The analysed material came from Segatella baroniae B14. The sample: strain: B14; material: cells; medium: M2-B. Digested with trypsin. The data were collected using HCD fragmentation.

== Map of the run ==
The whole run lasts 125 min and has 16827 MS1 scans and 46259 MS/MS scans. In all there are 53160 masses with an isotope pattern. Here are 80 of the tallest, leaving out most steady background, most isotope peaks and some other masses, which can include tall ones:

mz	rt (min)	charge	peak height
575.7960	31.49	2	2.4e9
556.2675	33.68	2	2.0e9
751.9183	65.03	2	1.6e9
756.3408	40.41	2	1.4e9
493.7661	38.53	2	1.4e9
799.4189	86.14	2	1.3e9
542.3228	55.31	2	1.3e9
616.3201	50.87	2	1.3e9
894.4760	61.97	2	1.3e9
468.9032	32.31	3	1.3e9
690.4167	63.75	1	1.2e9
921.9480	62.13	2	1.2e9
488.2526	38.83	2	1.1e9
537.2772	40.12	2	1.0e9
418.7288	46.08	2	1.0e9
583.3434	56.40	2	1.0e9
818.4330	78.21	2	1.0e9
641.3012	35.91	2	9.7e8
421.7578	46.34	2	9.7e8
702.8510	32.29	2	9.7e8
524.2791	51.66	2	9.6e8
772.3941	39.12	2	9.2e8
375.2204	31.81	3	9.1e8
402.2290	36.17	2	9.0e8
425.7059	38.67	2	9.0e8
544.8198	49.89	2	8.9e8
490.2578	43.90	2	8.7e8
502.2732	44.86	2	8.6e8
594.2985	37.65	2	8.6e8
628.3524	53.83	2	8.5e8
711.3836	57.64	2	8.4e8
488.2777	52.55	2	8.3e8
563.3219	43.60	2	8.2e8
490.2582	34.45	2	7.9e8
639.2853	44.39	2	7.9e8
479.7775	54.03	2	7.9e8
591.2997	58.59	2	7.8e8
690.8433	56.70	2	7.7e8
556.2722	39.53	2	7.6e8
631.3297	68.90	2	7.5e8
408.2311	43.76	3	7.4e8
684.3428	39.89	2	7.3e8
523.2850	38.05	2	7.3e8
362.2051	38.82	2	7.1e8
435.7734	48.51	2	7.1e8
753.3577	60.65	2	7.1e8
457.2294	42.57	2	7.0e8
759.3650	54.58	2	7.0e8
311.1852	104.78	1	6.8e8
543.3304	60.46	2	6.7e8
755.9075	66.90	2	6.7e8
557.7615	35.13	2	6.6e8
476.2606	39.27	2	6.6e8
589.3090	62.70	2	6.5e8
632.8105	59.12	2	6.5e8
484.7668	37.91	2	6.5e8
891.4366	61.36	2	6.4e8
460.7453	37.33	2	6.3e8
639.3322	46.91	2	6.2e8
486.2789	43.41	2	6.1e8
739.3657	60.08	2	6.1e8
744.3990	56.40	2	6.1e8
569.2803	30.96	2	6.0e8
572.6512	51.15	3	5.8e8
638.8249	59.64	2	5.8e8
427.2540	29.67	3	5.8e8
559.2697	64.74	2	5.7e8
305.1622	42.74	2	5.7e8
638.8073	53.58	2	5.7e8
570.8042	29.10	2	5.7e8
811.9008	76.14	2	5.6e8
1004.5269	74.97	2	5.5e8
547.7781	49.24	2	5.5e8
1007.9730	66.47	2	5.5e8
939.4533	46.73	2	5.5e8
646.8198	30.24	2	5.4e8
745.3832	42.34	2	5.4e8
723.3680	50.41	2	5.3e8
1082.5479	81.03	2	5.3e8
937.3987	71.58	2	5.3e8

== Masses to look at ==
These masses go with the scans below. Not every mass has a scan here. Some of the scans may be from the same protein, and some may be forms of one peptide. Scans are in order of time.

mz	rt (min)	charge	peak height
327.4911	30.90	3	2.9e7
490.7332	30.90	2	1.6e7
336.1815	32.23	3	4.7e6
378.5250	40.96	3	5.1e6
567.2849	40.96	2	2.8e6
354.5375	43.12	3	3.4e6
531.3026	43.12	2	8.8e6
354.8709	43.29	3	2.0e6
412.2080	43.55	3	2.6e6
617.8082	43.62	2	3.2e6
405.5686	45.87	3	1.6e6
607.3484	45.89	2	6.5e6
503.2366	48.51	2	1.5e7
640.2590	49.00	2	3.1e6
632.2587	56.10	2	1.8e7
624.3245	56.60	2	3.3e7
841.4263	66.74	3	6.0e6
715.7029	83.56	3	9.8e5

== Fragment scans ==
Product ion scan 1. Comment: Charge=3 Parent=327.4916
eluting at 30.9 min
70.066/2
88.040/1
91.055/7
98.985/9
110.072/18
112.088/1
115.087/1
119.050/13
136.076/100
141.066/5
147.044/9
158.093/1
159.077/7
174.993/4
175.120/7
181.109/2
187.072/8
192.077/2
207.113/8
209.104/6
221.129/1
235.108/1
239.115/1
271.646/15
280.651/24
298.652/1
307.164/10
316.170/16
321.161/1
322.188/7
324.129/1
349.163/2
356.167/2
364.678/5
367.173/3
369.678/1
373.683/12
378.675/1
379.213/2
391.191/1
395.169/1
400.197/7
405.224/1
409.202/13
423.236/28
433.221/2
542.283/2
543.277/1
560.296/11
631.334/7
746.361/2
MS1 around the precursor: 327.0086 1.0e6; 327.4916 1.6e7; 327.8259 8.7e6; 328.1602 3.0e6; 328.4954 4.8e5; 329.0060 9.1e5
Fragment annotation:
- y1 +R, 175.12
- y2 +F, 322.19
- y3 +T, 423.24
- y4 +H, 560.30
- y4^2+, 280.65
- y5 +A, 631.33
- y5^2+, 316.17
- y6 +D, 746.36
- y6^2+, 373.68
- y7^2+ +A, 409.20
- b2 +YA, 235.11
- y1-NH3, 158.09
- y3-H2O, 405.22
- y4-H2O, 542.28
- y4-H2O^2+, 271.65
- y5-H2O^2+, 307.16
- y6-H2O^2+, 364.68
- y7-H2O^2+, 400.20
- a2, 207.11
- internal AD-CO, 159.08
- internal AH-CO, 181.11
- internal AD, 187.07
- internal AH, 209.10
- internal HT, 239.12
- internal DAH, 324.13
- internal ADAH, 395.17
- imm. D, 88.04
- imm. H, 110.07
- imm. R-NH3, 112.09
- imm. Y, 136.08
Likeliest peptide: YADAHTFR (confidence 99%)
Source protein: DKNYY family protein (PBR_1896, D8DUZ0, Segatella baroniae)

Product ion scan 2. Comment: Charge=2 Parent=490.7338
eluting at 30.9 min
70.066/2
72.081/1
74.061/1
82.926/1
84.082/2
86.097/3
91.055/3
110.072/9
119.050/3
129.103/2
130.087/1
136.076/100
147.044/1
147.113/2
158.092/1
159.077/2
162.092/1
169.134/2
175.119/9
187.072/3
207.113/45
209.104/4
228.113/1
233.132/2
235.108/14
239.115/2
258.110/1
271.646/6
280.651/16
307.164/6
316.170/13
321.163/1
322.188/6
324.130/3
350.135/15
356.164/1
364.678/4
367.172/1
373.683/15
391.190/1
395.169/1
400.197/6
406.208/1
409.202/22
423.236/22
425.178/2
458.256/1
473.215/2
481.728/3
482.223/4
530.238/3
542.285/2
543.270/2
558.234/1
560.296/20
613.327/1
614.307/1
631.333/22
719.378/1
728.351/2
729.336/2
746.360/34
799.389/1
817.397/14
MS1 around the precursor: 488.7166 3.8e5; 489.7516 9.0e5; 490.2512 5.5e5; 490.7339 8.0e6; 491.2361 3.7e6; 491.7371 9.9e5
Same neutral mass as scan 1, in a different charge state and at about the same time. Recurring here: that scan's y3, y4, y4^2+, y5, y5^2+, y6, y6^2+ and y7^2+.
Fragment annotation:
- y1 +R, 175.12
- y2 +F, 322.19
- y3 +T, 423.24
- y4 +H, 560.30
- y4^2+, 280.65
- y5 +A, 631.33
- y5^2+, 316.17
- y6 +D, 746.36
- y6^2+, 373.68
- y7 +A, 817.40
- y7^2+, 409.20
- b2 +YA, 235.11
- b3 +D, 350.14
- b5 +AH, 558.23
- y1-NH3, 158.09
- y3-NH3, 406.21
- y4-H2O, 542.29
- y4-NH3, 543.27
- y4-H2O^2+, 271.65
- y5-H2O, 613.33
- y5-NH3, 614.31
- y5-H2O^2+, 307.16
- y6-H2O, 728.35
- y6-NH3, 729.34
- y6-H2O^2+, 364.68
- y7-H2O, 799.39
- y7-H2O^2+, 400.20
- a2, 207.11
- a5, 530.24
- p-H2O^2+, 481.73
- p-NH3^2+, 482.22
- internal AD-CO, 159.08
- internal AD, 187.07
- internal AH, 209.10
- internal HT, 239.12
- internal ADA, 258.11
- internal DAH, 324.13
- internal ADAH, 395.17
- internal DAHT, 425.18
- imm. T, 74.06
- imm. H, 110.07
- imm. Y, 136.08
Likeliest peptide: YADAHTFR (confidence 99%)
Source protein: DKNYY family protein (PBR_1896, D8DUZ0, Segatella baroniae)

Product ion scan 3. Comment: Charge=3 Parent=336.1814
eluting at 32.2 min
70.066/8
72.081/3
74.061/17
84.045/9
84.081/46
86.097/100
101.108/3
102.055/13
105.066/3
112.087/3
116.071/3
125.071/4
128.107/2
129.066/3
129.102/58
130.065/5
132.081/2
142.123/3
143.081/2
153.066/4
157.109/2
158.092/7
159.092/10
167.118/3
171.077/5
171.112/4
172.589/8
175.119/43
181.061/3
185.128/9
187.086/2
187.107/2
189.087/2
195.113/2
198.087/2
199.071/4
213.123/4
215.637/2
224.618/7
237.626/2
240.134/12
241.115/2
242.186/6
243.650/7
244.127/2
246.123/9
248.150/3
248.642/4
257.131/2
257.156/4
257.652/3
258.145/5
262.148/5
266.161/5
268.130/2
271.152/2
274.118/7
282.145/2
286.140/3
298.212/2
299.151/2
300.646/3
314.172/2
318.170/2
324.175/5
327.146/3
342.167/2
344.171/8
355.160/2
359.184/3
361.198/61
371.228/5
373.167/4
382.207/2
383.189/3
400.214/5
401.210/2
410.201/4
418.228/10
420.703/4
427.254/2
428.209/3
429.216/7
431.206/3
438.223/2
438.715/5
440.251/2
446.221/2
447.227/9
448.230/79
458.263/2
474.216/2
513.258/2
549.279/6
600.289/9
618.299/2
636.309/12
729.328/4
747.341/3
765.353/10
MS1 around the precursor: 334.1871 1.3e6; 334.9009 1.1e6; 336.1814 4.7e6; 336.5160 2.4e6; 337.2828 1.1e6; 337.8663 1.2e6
Fragment annotation:
- y1 +R, 175.12
- y2 +W, 361.20
- y3 +S, 448.23
- y3^2+, 224.62
- y4 +T, 549.28
- y5 +S, 636.31
- y6 +E, 765.35
- y7^2+ +K, 447.23
- b2 +LK, 242.19
- b3 +E, 371.23
- b4 +S, 458.26
- y1-H2O, 157.11
- y1-NH3, 158.09
- y2-NH3, 344.17
- y2-NH3^2+, 172.59
- y3-NH3, 431.21
- y5-H2O, 618.30
- y6-H2O, 747.34
- y7-H2O^2+, 438.22
- y7-NH3^2+, 438.72
- b4-H2O, 440.25
- b5-H2O^2+, 271.15
- internal ST-H2O, 171.08
- internal ST, 189.09
- internal KE-H2O, 240.13
- internal SW-CO, 246.12
- internal KE, 258.15
- internal SW, 274.12
- internal KEST, 446.22
- imm. T, 74.06
- imm. E-H2O, 84.05
- imm. K-NH3, 84.08
- imm. L/I, 86.10
- imm. K, 101.11
- imm. E, 102.06
- imm. R-NH3, 112.09
- imm. W, 159.09
Likeliest peptide: LKESTSWR (confidence 99%)
Source protein: DKNYY family protein (PBR_1896, D8DUZ0, Segatella baroniae)

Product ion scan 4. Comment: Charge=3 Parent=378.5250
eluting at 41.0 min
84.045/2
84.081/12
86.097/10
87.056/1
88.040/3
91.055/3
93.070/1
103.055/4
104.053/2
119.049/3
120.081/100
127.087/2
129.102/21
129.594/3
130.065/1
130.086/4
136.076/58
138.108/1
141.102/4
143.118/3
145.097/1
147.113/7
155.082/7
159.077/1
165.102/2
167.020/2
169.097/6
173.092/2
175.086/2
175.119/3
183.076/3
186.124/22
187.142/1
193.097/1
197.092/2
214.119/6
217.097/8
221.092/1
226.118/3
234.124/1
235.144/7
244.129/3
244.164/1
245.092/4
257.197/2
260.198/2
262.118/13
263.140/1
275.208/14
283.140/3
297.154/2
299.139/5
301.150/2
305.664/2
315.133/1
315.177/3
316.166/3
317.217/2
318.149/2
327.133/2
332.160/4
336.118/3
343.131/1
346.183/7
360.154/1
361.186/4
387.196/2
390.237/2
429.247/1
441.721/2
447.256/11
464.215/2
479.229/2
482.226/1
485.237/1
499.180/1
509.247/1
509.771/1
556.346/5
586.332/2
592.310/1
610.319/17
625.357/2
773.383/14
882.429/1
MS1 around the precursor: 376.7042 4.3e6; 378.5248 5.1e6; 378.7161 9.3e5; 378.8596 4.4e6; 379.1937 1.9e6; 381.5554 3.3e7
Fragment annotation:
- y1 +K, 147.11
- y2 +K, 275.21
- y2^2+, 138.11
- y3 +D, 390.24
- y4 +G, 447.26
- y5 +Y, 610.32
- y5^2+, 305.66
- y6 +Y, 773.38
- y6^2+, 387.20
- b2 +FN, 262.12
- b3 +V, 361.19
- y1-H2O, 129.10
- y1-NH3, 130.09
- y2-H2O, 257.20
- y2-NH3^2+, 129.59
- y4-H2O, 429.25
- y5-H2O, 592.31
- y8-NH3^2+, 485.24
- b2-NH3, 245.09
- a2, 234.12
- internal NV-CO, 186.12
- internal YG-CO, 193.10
- internal NV, 214.12
- internal YG, 221.09
- internal VY-CO, 235.14
- internal DK, 244.13
- internal VY, 263.14
- internal YY-CO, 299.14
- internal GDK, 301.15
- internal YY, 327.13
- internal YGD, 336.12
- internal YGDK, 464.22
- internal YYGD, 499.18
- imm. K-NH3, 84.08
- imm. N, 87.06
- imm. D, 88.04
- imm. F, 120.08
- imm. Y, 136.08
Likeliest peptide: FNVYYGDKK (confidence 99%)
Source protein: DKNYY family protein (PBR_1896, D8DUZ0, Segatella baroniae)

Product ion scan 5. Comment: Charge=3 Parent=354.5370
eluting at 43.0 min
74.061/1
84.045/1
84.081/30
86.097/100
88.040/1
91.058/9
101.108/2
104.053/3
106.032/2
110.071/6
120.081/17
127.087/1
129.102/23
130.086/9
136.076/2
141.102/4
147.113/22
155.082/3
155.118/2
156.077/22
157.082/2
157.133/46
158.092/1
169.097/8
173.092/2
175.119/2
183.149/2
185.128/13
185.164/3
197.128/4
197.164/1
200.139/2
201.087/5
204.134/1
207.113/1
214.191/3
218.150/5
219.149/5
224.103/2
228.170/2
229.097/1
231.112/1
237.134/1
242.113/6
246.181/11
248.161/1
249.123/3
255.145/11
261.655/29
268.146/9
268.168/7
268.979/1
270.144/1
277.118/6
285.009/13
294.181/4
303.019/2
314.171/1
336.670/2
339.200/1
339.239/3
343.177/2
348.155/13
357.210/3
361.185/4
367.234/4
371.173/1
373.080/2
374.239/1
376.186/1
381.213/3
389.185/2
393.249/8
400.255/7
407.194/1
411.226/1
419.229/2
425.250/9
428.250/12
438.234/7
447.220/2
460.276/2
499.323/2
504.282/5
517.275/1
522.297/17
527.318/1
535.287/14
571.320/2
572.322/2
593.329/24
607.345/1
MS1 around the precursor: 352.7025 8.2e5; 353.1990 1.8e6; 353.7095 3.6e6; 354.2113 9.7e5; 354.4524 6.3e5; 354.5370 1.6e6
Fragment annotation:
- y1 +K, 147.11
- y1^2+, 74.06
- y2 +F, 294.18
- y3 +S, 381.21
- y4 +G, 438.23
- y5 +P, 535.29
- y5^2+, 268.15
- b3 +KID, 357.21
- b4 +A, 428.25
- b5 +V, 527.32
- y1-H2O, 129.10
- y1-NH3, 130.09
- y5-H2O, 517.28
- b3-H2O, 339.20
- b4-NH3, 411.23
- b6-NH3, 607.35
- a1, 101.11
- a2, 214.19
- a4, 400.26
- a5, 499.32
- internal PGS-H2O, 224.10
- internal PGS, 242.11
- internal AVP, 268.17
- internal PGSF, 389.19
- imm. K-NH3, 84.08
- imm. L/I, 86.10
- imm. D, 88.04
- imm. F, 120.08
Likeliest peptide: KIDAVPGSFK (confidence 99%)
Source protein: DKNYY family protein (PBR_1896, D8DUZ0, Segatella baroniae)

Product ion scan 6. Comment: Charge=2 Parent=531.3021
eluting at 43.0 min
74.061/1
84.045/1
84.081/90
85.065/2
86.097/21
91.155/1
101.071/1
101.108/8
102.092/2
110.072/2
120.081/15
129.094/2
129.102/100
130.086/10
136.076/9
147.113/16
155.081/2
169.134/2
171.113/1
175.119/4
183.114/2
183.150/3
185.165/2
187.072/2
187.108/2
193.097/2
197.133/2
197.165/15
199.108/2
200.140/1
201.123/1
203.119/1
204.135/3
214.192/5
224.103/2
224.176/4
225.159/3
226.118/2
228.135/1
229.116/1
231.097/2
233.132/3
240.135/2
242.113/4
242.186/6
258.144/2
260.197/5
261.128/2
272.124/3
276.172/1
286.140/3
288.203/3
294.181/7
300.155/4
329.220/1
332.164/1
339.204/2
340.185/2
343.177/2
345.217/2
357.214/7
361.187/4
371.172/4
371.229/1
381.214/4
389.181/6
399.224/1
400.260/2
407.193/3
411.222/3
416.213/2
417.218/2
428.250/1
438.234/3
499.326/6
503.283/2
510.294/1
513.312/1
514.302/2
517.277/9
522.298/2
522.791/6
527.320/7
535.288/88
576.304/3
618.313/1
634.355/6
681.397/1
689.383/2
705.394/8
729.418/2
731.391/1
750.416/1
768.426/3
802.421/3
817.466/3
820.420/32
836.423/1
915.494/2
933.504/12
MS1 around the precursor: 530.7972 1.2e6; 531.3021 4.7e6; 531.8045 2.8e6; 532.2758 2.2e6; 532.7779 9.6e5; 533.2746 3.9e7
Same neutral mass as scan 5, in a different charge state and at about the same time. Shared peaks include scan 5's b3, b4, b5, y1, y2, y3, y4 and y5.
Fragment annotation:
- y1 +K, 147.11
- y2 +F, 294.18
- y3 +S, 381.21
- y4 +G, 438.23
- y5 +P, 535.29
- y6 +V, 634.36
- y7 +A, 705.39
- y8 +D, 820.42
- y9 +I, 933.50
- b2 +KI, 242.19
- b3 +D, 357.21
- b4 +A, 428.25
- b5 +V, 527.32
- b7 +PG, 681.40
- b8 +S, 768.43
- b9 +F, 915.49
- y1-H2O, 129.10
- y1-NH3, 130.09
- y2-H2O, 276.17
- y5-H2O, 517.28
- b2-H2O, 224.18
- b2-NH3, 225.16
- b3-H2O, 339.20
- b3-NH3, 340.19
- b4-NH3, 411.22
- b5-NH3, 510.29
- b8-H2O, 750.42
- a1, 101.11
- a2, 214.19
- a3, 329.22
- a5, 499.33
- p-H2O^2+, 522.30
- p-NH3^2+, 522.79
- internal PG, 155.08
- internal AV, 171.11
- internal DA, 187.07
- internal ID-CO, 201.12
- internal PGS-H2O, 224.10
- internal ID, 229.12
- internal PGS, 242.11
- internal DAV, 286.14
- internal IDA, 300.16
- internal PGSF, 389.18
- internal IDAV, 399.22
- imm. K-NH3, 84.08
- imm. L/I, 86.10
- imm. F, 120.08
Likeliest peptide: KIDAVPGSFK (confidence 99%)
Source protein: DKNYY family protein (PBR_1896, D8DUZ0, Segatella baroniae)

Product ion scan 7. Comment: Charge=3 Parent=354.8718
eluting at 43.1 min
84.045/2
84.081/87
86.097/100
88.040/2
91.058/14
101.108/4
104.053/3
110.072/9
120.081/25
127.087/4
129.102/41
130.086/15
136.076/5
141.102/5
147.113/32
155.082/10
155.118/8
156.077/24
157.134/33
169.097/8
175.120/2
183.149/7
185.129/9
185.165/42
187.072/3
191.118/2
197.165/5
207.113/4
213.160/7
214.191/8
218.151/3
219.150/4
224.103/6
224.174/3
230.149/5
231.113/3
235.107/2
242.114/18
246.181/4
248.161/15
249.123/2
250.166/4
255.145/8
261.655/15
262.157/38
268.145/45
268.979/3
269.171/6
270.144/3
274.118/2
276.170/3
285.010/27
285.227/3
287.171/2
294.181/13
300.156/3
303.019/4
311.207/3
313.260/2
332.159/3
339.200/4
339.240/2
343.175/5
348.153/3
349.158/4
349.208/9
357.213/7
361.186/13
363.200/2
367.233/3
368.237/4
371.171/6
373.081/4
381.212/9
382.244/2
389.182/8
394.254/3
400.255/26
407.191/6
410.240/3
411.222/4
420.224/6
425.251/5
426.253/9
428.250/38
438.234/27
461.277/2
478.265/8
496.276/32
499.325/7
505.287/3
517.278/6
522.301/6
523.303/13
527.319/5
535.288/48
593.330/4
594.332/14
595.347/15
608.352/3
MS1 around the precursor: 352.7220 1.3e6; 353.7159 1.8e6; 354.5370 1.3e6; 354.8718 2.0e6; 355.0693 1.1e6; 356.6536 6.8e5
Fragment annotation:
- y1 +K, 147.11
- y2 +F, 294.18
- y3 +S, 381.21
- y4 +G, 438.23
- y5 +P, 535.29
- y5^2+, 268.15
- b3 +KID, 357.21
- b4 +A, 428.25
- b5 +V, 527.32
- y1-H2O, 129.10
- y1-NH3, 130.09
- y2-H2O, 276.17
- y3-H2O, 363.20
- y4-H2O, 420.22
- y5-H2O, 517.28
- b2-H2O, 224.17
- b3-H2O, 339.20
- b4-H2O, 410.24
- b4-NH3, 411.22
- a1, 101.11
- a2, 214.19
- a4, 400.26
- a5, 499.33
- internal PGS-H2O, 224.10
- internal PGS, 242.11
- internal IDA, 300.16
- internal PGSF, 389.18
- imm. K-NH3, 84.08
- imm. L/I, 86.10
- imm. D, 88.04
- imm. F, 120.08
Likeliest peptide: KIDAVPGSFK as its M+1 isotope (confidence 99%)
Source protein: DKNYY family protein (PBR_1896, D8DUZ0, Segatella baroniae)

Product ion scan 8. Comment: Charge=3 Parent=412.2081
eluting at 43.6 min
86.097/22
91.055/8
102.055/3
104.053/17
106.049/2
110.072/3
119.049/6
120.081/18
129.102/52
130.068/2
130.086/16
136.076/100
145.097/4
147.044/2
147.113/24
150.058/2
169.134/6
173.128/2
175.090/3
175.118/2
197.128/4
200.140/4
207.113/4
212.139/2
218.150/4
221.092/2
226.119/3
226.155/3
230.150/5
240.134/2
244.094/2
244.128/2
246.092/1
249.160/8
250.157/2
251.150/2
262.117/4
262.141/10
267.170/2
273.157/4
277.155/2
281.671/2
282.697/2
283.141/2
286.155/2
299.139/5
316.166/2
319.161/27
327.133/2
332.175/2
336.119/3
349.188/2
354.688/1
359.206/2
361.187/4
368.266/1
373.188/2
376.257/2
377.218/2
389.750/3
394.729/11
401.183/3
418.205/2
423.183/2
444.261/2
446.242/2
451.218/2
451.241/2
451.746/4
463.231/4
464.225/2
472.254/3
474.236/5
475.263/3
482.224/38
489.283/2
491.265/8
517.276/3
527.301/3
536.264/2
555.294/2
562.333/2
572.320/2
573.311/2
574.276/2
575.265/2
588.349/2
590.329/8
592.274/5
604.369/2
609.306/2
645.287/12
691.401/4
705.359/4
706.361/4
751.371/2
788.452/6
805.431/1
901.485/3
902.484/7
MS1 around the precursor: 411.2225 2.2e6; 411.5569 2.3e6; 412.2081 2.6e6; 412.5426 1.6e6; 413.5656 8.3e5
Fragment annotation:
- y1 +K, 147.11
- y2 +D, 262.14
- y3 +G, 319.16
- y4 +Y, 482.22
- y5 +Y, 645.29
- b2 +TK, 230.15
- b3 +F, 377.22
- b4 +N, 491.27
- b5 +V, 590.33
- y1-H2O, 129.10
- y1-NH3, 130.09
- y2-H2O, 244.13
- b2-H2O, 212.14
- b3-H2O, 359.21
- b4-NH3, 474.24
- b5-H2O, 572.32
- a5, 562.33
- internal YG, 221.09
- internal FN, 262.12
- internal YY-CO, 299.14
- internal YY, 327.13
- internal YGD, 336.12
- internal FNV, 361.19
- internal KFNV, 489.28
- imm. F, 120.08
- imm. Y, 136.08
Likeliest peptide: TKFNVYYGDK (confidence 99%)
Source protein: DKNYY family protein (PBR_1896, D8DUZ0, Segatella baroniae)

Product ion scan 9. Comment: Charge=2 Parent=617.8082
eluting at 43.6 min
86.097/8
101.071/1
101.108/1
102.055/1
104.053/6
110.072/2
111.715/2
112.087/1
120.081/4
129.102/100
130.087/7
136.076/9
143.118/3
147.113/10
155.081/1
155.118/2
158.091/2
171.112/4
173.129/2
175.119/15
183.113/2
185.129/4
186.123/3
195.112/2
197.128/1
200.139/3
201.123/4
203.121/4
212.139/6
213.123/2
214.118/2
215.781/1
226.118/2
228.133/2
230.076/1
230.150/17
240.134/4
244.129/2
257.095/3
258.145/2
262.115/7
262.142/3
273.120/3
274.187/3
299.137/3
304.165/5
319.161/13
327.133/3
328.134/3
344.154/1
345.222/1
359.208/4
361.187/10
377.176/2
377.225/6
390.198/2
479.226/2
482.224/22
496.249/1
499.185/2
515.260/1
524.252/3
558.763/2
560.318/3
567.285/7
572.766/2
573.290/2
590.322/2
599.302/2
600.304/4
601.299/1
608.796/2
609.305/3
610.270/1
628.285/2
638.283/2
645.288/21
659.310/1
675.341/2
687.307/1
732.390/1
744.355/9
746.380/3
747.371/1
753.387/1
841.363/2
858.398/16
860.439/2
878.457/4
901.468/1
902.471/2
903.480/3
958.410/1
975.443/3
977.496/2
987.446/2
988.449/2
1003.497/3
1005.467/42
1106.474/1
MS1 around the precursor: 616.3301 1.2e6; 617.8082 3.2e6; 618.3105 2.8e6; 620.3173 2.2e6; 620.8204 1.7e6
Same neutral mass as scan 8, at another charge and at about the same time. Recurring here: that scan's b2, y1, y2, y3, y4 and y5.
Fragment annotation:
- y1 +K, 147.11
- y2 +D, 262.14
- y3 +G, 319.16
- y4 +Y, 482.22
- y5 +Y, 645.29
- y6 +V, 744.36
- y7 +N, 858.40
- y8 +F, 1005.47
- y9^2+ +K, 567.29
- b2 +TK, 230.15
- b6, 753.39
- y1-H2O, 129.10
- y1-NH3, 130.09
- y2-H2O, 244.13
- y8-NH3, 988.45
- b2-H2O, 212.14
- b2-NH3, 213.12
- b3-H2O, 359.21
- internal NV-CO, 186.12
- internal NV, 214.12
- internal YY-CO, 299.14
- internal YY, 327.13
- internal FNV, 361.19
- internal YYGD, 499.19
- internal FNVY, 524.25
- imm. K, 101.11
- imm. F, 120.08
- imm. Y, 136.08
Likeliest peptide: TKFNVYYGDK (confidence 99%)
Source protein: DKNYY family protein (PBR_1896, D8DUZ0, Segatella baroniae)
Further peaks fit a co-eluting peptide: QVSETTVMDNADNATVR [z=3] - y1 175.12, b2 228.13, y2 274.19, y5 560.32, y6 675.34, y7 746.38, y9 975.44

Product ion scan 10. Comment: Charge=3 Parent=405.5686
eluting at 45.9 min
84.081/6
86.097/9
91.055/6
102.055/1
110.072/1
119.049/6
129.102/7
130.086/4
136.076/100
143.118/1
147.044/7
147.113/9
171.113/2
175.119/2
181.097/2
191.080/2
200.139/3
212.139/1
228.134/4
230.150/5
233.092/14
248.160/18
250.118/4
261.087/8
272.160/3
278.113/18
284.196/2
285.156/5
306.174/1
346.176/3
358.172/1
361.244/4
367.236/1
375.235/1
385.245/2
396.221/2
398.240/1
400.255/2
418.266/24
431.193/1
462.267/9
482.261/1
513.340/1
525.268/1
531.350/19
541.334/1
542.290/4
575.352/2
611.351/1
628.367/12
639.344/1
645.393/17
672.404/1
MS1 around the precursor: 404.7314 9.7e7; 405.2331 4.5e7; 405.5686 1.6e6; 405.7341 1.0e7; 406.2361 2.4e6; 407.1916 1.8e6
Fragment annotation:
- y1 +R, 175.12
- y3 +SI, 375.24
- y4 +S, 462.27
- y5 +L, 575.35
- y6 +P, 672.40
- b5, 542.29
- b6 +P, 639.34
- b4-NH3, 396.22
- b5-NH3, 525.27
- a6, 611.35
- imm. K-NH3, 84.08
- imm. L/I, 86.10
- imm. E, 102.06
Likeliest peptide: KGINEPLSSIR as its M+1 isotope (confidence 90%)
Source protein: DKNYY family protein (PBR_1896, D8DUZ0, Segatella baroniae)

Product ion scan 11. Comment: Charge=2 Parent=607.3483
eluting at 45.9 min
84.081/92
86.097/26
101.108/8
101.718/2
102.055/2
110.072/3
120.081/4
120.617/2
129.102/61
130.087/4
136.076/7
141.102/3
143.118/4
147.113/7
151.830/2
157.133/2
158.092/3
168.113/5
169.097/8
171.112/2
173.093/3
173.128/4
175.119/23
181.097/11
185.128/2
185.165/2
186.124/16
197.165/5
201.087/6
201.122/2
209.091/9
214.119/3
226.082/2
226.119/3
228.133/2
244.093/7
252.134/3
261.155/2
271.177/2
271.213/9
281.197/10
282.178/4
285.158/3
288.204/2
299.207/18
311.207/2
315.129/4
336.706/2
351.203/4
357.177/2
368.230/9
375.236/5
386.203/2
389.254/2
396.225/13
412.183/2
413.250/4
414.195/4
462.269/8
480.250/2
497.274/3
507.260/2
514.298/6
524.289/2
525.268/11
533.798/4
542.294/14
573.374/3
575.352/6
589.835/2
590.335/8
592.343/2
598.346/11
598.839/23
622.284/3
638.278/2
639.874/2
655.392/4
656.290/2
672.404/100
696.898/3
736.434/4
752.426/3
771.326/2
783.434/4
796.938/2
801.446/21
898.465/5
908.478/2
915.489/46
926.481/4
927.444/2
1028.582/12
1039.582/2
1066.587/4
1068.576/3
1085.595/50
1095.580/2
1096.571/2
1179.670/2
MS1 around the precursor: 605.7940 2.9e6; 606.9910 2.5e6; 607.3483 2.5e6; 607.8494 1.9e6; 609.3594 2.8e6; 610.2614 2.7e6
Fragment annotation:
- y1 +R, 175.12
- y2 +I, 288.20
- y3 +S, 375.24
- y4 +S, 462.27
- y5 +L, 575.35
- y6 +P, 672.40
- y6^2+, 336.71
- y7 +E, 801.45
- y8 +N, 915.49
- y9 +I, 1028.58
- y10 +G, 1085.60
- b2 +KG, 186.12
- b3 +I, 299.21
- b4 +N, 413.25
- b5 +E, 542.29
- b7 +PL, 752.43
- b10 +SSI, 1039.58
- y1-NH3, 158.09
- y2-NH3, 271.18
- y7-H2O, 783.43
- y8-NH3, 898.47
- y10-NH3, 1068.58
- b2-H2O, 168.11
- b2-NH3, 169.10
- b3-H2O, 281.20
- b3-NH3, 282.18
- b4-NH3, 396.23
- b5-NH3, 525.27
- b9-H2O, 908.48
- a1, 101.11
- a3, 271.21
- a5, 514.30
- p-H2O^2+, 598.35
- p-NH3^2+, 598.84
- internal GI-CO, 143.12
- internal GI, 171.11
- internal LS-CO, 173.13
- internal LS, 201.12
- internal NE-H2O, 226.08
- internal IN, 228.13
- internal NE, 244.09
- internal GIN, 285.16
- internal INE, 357.18
- internal GINE, 414.20
- imm. K-NH3, 84.08
- imm. L/I, 86.10
- imm. E, 102.06
Likeliest peptide: KGINEPLSSIR (confidence 99%)
Source protein: DKNYY family protein (PBR_1896, D8DUZ0, Segatella baroniae)

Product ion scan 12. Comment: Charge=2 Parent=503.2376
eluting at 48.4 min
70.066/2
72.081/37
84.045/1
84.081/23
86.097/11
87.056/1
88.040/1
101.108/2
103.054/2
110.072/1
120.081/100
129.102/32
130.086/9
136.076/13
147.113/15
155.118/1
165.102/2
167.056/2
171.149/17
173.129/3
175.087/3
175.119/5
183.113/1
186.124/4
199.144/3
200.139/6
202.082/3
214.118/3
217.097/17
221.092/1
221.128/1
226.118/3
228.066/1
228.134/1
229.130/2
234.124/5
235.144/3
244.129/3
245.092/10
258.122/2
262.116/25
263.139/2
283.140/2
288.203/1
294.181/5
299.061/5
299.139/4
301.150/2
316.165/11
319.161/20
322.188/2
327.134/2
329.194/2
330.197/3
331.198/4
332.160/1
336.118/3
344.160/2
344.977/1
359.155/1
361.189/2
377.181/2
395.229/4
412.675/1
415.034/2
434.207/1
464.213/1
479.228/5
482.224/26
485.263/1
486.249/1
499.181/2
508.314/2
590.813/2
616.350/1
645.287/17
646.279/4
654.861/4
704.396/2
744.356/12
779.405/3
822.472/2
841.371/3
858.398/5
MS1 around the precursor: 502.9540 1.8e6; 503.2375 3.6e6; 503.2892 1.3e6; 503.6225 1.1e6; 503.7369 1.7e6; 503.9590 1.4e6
Relative to scan 4, this peptide measures about 128.09 Da lighter. Recurring here: scan 4's b2, b3 and y1. Moved by the same mass: that scan's y4 to 319.16 (y3 here), y5 to 482.22 (y4 here), y6 to 645.29 (y5 here).
Fragment annotation:
- y1 +K, 147.11
- y3 +GD, 319.16
- y4 +Y, 482.22
- y5 +Y, 645.29
- y6 +V, 744.36
- y7 +N, 858.40
- b2 +FN, 262.12
- b3 +V, 361.19
- y1-H2O, 129.10
- y1-NH3, 130.09
- y2-H2O, 244.13
- y3-H2O, 301.15
- y4-H2O, 464.21
- y7-NH3, 841.37
- b2-NH3, 245.09
- b3-NH3, 344.16
- a2, 234.12
- internal NV-CO, 186.12
- internal NV, 214.12
- internal YG, 221.09
- internal VY-CO, 235.14
- internal VY, 263.14
- internal YY-CO, 299.14
- internal YY, 327.13
- internal YGD, 336.12
- internal NVY, 377.18
- internal YYGD, 499.18
- imm. V, 72.08
- imm. K-NH3, 84.08
- imm. N, 87.06
- imm. D, 88.04
- imm. K, 101.11
- imm. F, 120.08
- imm. Y, 136.08
Likeliest peptide: FNVYYGDK (confidence 99%)
Source protein: DKNYY family protein (PBR_1896, D8DUZ0, Segatella baroniae)

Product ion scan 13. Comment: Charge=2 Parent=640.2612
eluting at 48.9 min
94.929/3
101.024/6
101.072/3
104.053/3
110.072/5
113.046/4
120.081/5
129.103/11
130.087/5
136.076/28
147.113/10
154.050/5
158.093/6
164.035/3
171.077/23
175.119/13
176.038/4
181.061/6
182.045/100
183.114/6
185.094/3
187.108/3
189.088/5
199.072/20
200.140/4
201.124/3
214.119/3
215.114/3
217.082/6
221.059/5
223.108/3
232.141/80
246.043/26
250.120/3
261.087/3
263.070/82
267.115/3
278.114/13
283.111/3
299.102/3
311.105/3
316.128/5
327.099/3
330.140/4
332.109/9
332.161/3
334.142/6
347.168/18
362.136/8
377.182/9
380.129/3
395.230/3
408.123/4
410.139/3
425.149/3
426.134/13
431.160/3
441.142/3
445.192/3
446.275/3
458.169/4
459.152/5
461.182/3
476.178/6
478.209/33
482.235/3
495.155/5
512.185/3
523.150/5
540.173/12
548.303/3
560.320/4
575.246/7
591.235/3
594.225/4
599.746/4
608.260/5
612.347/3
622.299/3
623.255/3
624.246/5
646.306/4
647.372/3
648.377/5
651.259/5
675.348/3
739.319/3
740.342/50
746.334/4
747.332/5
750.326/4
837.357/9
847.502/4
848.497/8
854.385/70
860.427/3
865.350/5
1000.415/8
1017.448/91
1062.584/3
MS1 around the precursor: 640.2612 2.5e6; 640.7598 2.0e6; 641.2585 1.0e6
Fragment annotation:
- y1 +R, 175.12
- y2 +G, 232.14
- y3 +D, 347.17
- y4 +M, 478.21
- y6 +VY, 740.34
- y7 +N, 854.39
- y8 +Y, 1017.45
- b2 +DM[Oxidation], 263.07
- b3 +Y, 426.13
- b4 +N, 540.17
- y1-NH3, 158.09
- y2-NH3, 215.11
- y3-NH3, 330.14
- y4-NH3, 461.18
- y5-NH3, 624.25
- y7-NH3, 837.36
- y8-NH3, 1000.42
- b2-CH4SO, 199.07
- b3-CH4SO, 362.14
- b3-H2O, 408.12
- b4-CH4SO, 476.18
- b4-NH3, 523.15
- b5-CH4SO, 575.25
- a4, 512.19
- p-CH4SO^2+, 608.26
- internal NV, 214.12
- internal YN-CO, 250.12
- internal YN, 278.11
- internal M[Oxidation]Y-CO, 283.11
- internal M[Oxidation]Y, 311.11
- internal YNV, 377.18
- internal YMD, 410.14
- internal M[Oxidation]YN, 425.15
- imm. M, 104.05
- imm. Y, 136.08
Likeliest peptide: DM[Oxidation]YNVYMDGR (confidence 90%)
Source protein: DKNYY family protein (PBR_1896, D8DUZ0, Segatella baroniae)

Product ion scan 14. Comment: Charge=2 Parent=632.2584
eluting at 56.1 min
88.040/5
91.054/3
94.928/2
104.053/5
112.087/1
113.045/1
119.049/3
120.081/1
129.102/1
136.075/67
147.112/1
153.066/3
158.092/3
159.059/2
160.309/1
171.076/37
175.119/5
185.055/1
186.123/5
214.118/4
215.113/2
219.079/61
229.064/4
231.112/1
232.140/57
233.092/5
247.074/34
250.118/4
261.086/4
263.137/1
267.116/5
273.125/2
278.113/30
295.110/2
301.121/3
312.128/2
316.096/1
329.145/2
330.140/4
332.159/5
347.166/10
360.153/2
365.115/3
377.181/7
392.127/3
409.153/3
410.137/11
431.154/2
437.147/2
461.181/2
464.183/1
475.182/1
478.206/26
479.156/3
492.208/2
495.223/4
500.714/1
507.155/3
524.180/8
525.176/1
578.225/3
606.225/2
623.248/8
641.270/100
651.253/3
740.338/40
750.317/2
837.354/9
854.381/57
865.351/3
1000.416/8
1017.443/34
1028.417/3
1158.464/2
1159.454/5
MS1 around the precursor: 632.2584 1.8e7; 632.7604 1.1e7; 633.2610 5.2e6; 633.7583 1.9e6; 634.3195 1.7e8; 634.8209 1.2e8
Against scan 13, this peptide measures about 16.01 Da lighter. Shared peaks include scan 13's y1, y2, y3, y4, y6, y7 and y8. Shifted by that mass: that scan's b3 to 410.14, b4 to 524.18.
Fragment annotation:
- y1 +R, 175.12
- y2 +G, 232.14
- y3 +D, 347.17
- y4 +M, 478.21
- y5 +Y, 641.27
- y6 +V, 740.34
- y7 +N, 854.38
- y8 +Y, 1017.44
- b2 +DM, 247.07
- b3 +Y, 410.14
- b4 +N, 524.18
- b5 +V, 623.25
- y1-NH3, 158.09
- y2-NH3, 215.11
- y3-NH3, 330.14
- y4-NH3, 461.18
- y7-NH3, 837.35
- y8-NH3, 1000.42
- y8-NH3^2+, 500.71
- b2-H2O, 229.06
- b3-H2O, 392.13
- b4-NH3, 507.16
- b5-NH3, 606.23
- a1, 88.04
- a2, 219.08
- internal NV-CO, 186.12
- internal NV, 214.12
- internal YN-CO, 250.12
- internal VY, 263.14
- internal MY-CO, 267.12
- internal YN, 278.11
- internal MY, 295.11
- internal YNV, 377.18
- internal MYN, 409.15
- imm. M, 104.05
- imm. R-NH3, 112.09
- imm. Y, 136.08
Likeliest peptide: DMYNVYMDGR (confidence 99%)
Source protein: DKNYY family protein (PBR_1896, D8DUZ0, Segatella baroniae)

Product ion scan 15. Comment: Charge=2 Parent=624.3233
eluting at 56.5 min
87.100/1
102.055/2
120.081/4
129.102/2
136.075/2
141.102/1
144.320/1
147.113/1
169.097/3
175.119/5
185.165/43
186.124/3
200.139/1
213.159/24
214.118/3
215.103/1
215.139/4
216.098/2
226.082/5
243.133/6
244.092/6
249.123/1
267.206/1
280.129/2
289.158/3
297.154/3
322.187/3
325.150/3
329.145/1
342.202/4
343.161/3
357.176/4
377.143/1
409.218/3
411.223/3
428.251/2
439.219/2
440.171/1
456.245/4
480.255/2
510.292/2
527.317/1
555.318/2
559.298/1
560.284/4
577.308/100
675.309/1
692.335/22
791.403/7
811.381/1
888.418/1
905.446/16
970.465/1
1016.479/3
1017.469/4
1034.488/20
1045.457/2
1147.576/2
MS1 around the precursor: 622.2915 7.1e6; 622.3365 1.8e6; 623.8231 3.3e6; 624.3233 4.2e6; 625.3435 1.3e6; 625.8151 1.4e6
Fragment annotation:
- y1 +R, 175.12
- y2 +F, 322.19
- y3 +S, 409.22
- y4 +A, 480.26
- y5 +P, 577.31
- y5^2+, 289.16
- y6 +D, 692.34
- y7 +V, 791.40
- y8 +N, 905.45
- y9 +E, 1034.49
- y10 +L, 1147.58
- b2 +VL, 213.16
- b3 +E, 342.20
- b4 +N, 456.25
- b5 +V, 555.32
- y5-H2O, 559.30
- y5-NH3, 560.28
- y6-NH3, 675.31
- y8-NH3, 888.42
- y9-H2O, 1016.48
- y9-NH3, 1017.47
- b4-NH3, 439.22
- a2, 185.17
- a4, 428.25
- a5, 527.32
- internal PA-CO, 141.10
- internal PA, 169.10
- internal NV-CO, 186.12
- internal NV, 214.12
- internal VD, 215.10
- internal LE-CO, 215.14
- internal EN-CO, 216.10
- internal EN-H2O, 226.08
- internal LE, 243.13
- internal EN, 244.09
- internal ENV-H2O, 325.15
- internal NVD, 329.15
- internal ENV, 343.16
- internal LEN, 357.18
- imm. E, 102.06
- imm. F, 120.08
Likeliest peptide: VLENVDPASFR as its M+1 isotope (confidence 99%)
Source protein: DKNYY family protein (PBR_1896, D8DUZ0, Segatella baroniae)

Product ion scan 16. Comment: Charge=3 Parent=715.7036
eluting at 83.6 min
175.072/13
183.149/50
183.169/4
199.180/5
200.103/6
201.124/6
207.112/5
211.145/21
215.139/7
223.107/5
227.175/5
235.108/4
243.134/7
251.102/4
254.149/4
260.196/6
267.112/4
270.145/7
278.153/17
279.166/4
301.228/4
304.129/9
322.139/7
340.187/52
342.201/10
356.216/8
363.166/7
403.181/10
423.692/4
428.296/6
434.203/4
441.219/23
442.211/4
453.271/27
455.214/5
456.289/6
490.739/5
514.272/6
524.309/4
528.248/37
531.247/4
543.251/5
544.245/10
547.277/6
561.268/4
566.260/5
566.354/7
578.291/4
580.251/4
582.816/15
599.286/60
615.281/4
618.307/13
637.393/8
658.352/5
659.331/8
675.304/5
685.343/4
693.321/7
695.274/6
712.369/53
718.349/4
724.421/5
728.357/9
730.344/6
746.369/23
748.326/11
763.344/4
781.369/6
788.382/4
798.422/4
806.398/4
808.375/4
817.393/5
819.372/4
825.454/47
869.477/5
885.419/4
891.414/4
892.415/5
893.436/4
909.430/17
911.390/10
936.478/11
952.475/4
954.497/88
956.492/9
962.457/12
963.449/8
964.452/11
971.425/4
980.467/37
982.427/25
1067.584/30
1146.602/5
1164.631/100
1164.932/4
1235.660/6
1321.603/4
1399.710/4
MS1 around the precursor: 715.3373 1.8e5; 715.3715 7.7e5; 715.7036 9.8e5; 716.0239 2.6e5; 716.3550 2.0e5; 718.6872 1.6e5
Fragment annotation: no ion series assigned
Likeliest peptide: no reliable match

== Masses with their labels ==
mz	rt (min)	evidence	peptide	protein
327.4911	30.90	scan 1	YADAHTFR	DKNYY family protein (D8DUZ0)
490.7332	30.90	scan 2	YADAHTFR	DKNYY family protein (D8DUZ0)
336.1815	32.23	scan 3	LKESTSWR	DKNYY family protein (D8DUZ0)
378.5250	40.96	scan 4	FNVYYGDKK	DKNYY family protein (D8DUZ0)
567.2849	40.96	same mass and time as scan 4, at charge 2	FNVYYGDKK	DKNYY family protein (D8DUZ0)
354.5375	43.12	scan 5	KIDAVPGSFK	DKNYY family protein (D8DUZ0)
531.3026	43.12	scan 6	KIDAVPGSFK	DKNYY family protein (D8DUZ0)
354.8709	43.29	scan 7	KIDAVPGSFK as its M+1 isotope	DKNYY family protein (D8DUZ0)
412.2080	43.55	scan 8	TKFNVYYGDK	DKNYY family protein (D8DUZ0)
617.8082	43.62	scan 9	TKFNVYYGDK	DKNYY family protein (D8DUZ0)
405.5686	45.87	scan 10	KGINEPLSSIR as its M+1 isotope	DKNYY family protein (D8DUZ0)
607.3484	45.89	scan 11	KGINEPLSSIR	DKNYY family protein (D8DUZ0)
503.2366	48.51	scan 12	FNVYYGDK	DKNYY family protein (D8DUZ0)
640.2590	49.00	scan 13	DM[Oxidation]YNVYMDGR	DKNYY family protein (D8DUZ0)
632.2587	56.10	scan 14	DMYNVYMDGR	DKNYY family protein (D8DUZ0)
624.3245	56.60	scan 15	VLENVDPASFR as its M+1 isotope	DKNYY family protein (D8DUZ0)
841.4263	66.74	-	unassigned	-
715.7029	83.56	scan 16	unassigned	-

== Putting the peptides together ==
- Scans 1, 2, 3, 4, 5, 6, 7, 8, 9, 10, 11, 12, 13, 14 and 15: 9 peptides of DKNYY family protein (PBR_1896, D8DUZ0, Segatella baroniae). These scans cover residues 32-39, 48-76, 79-89 and 94-113 of its 163 residues.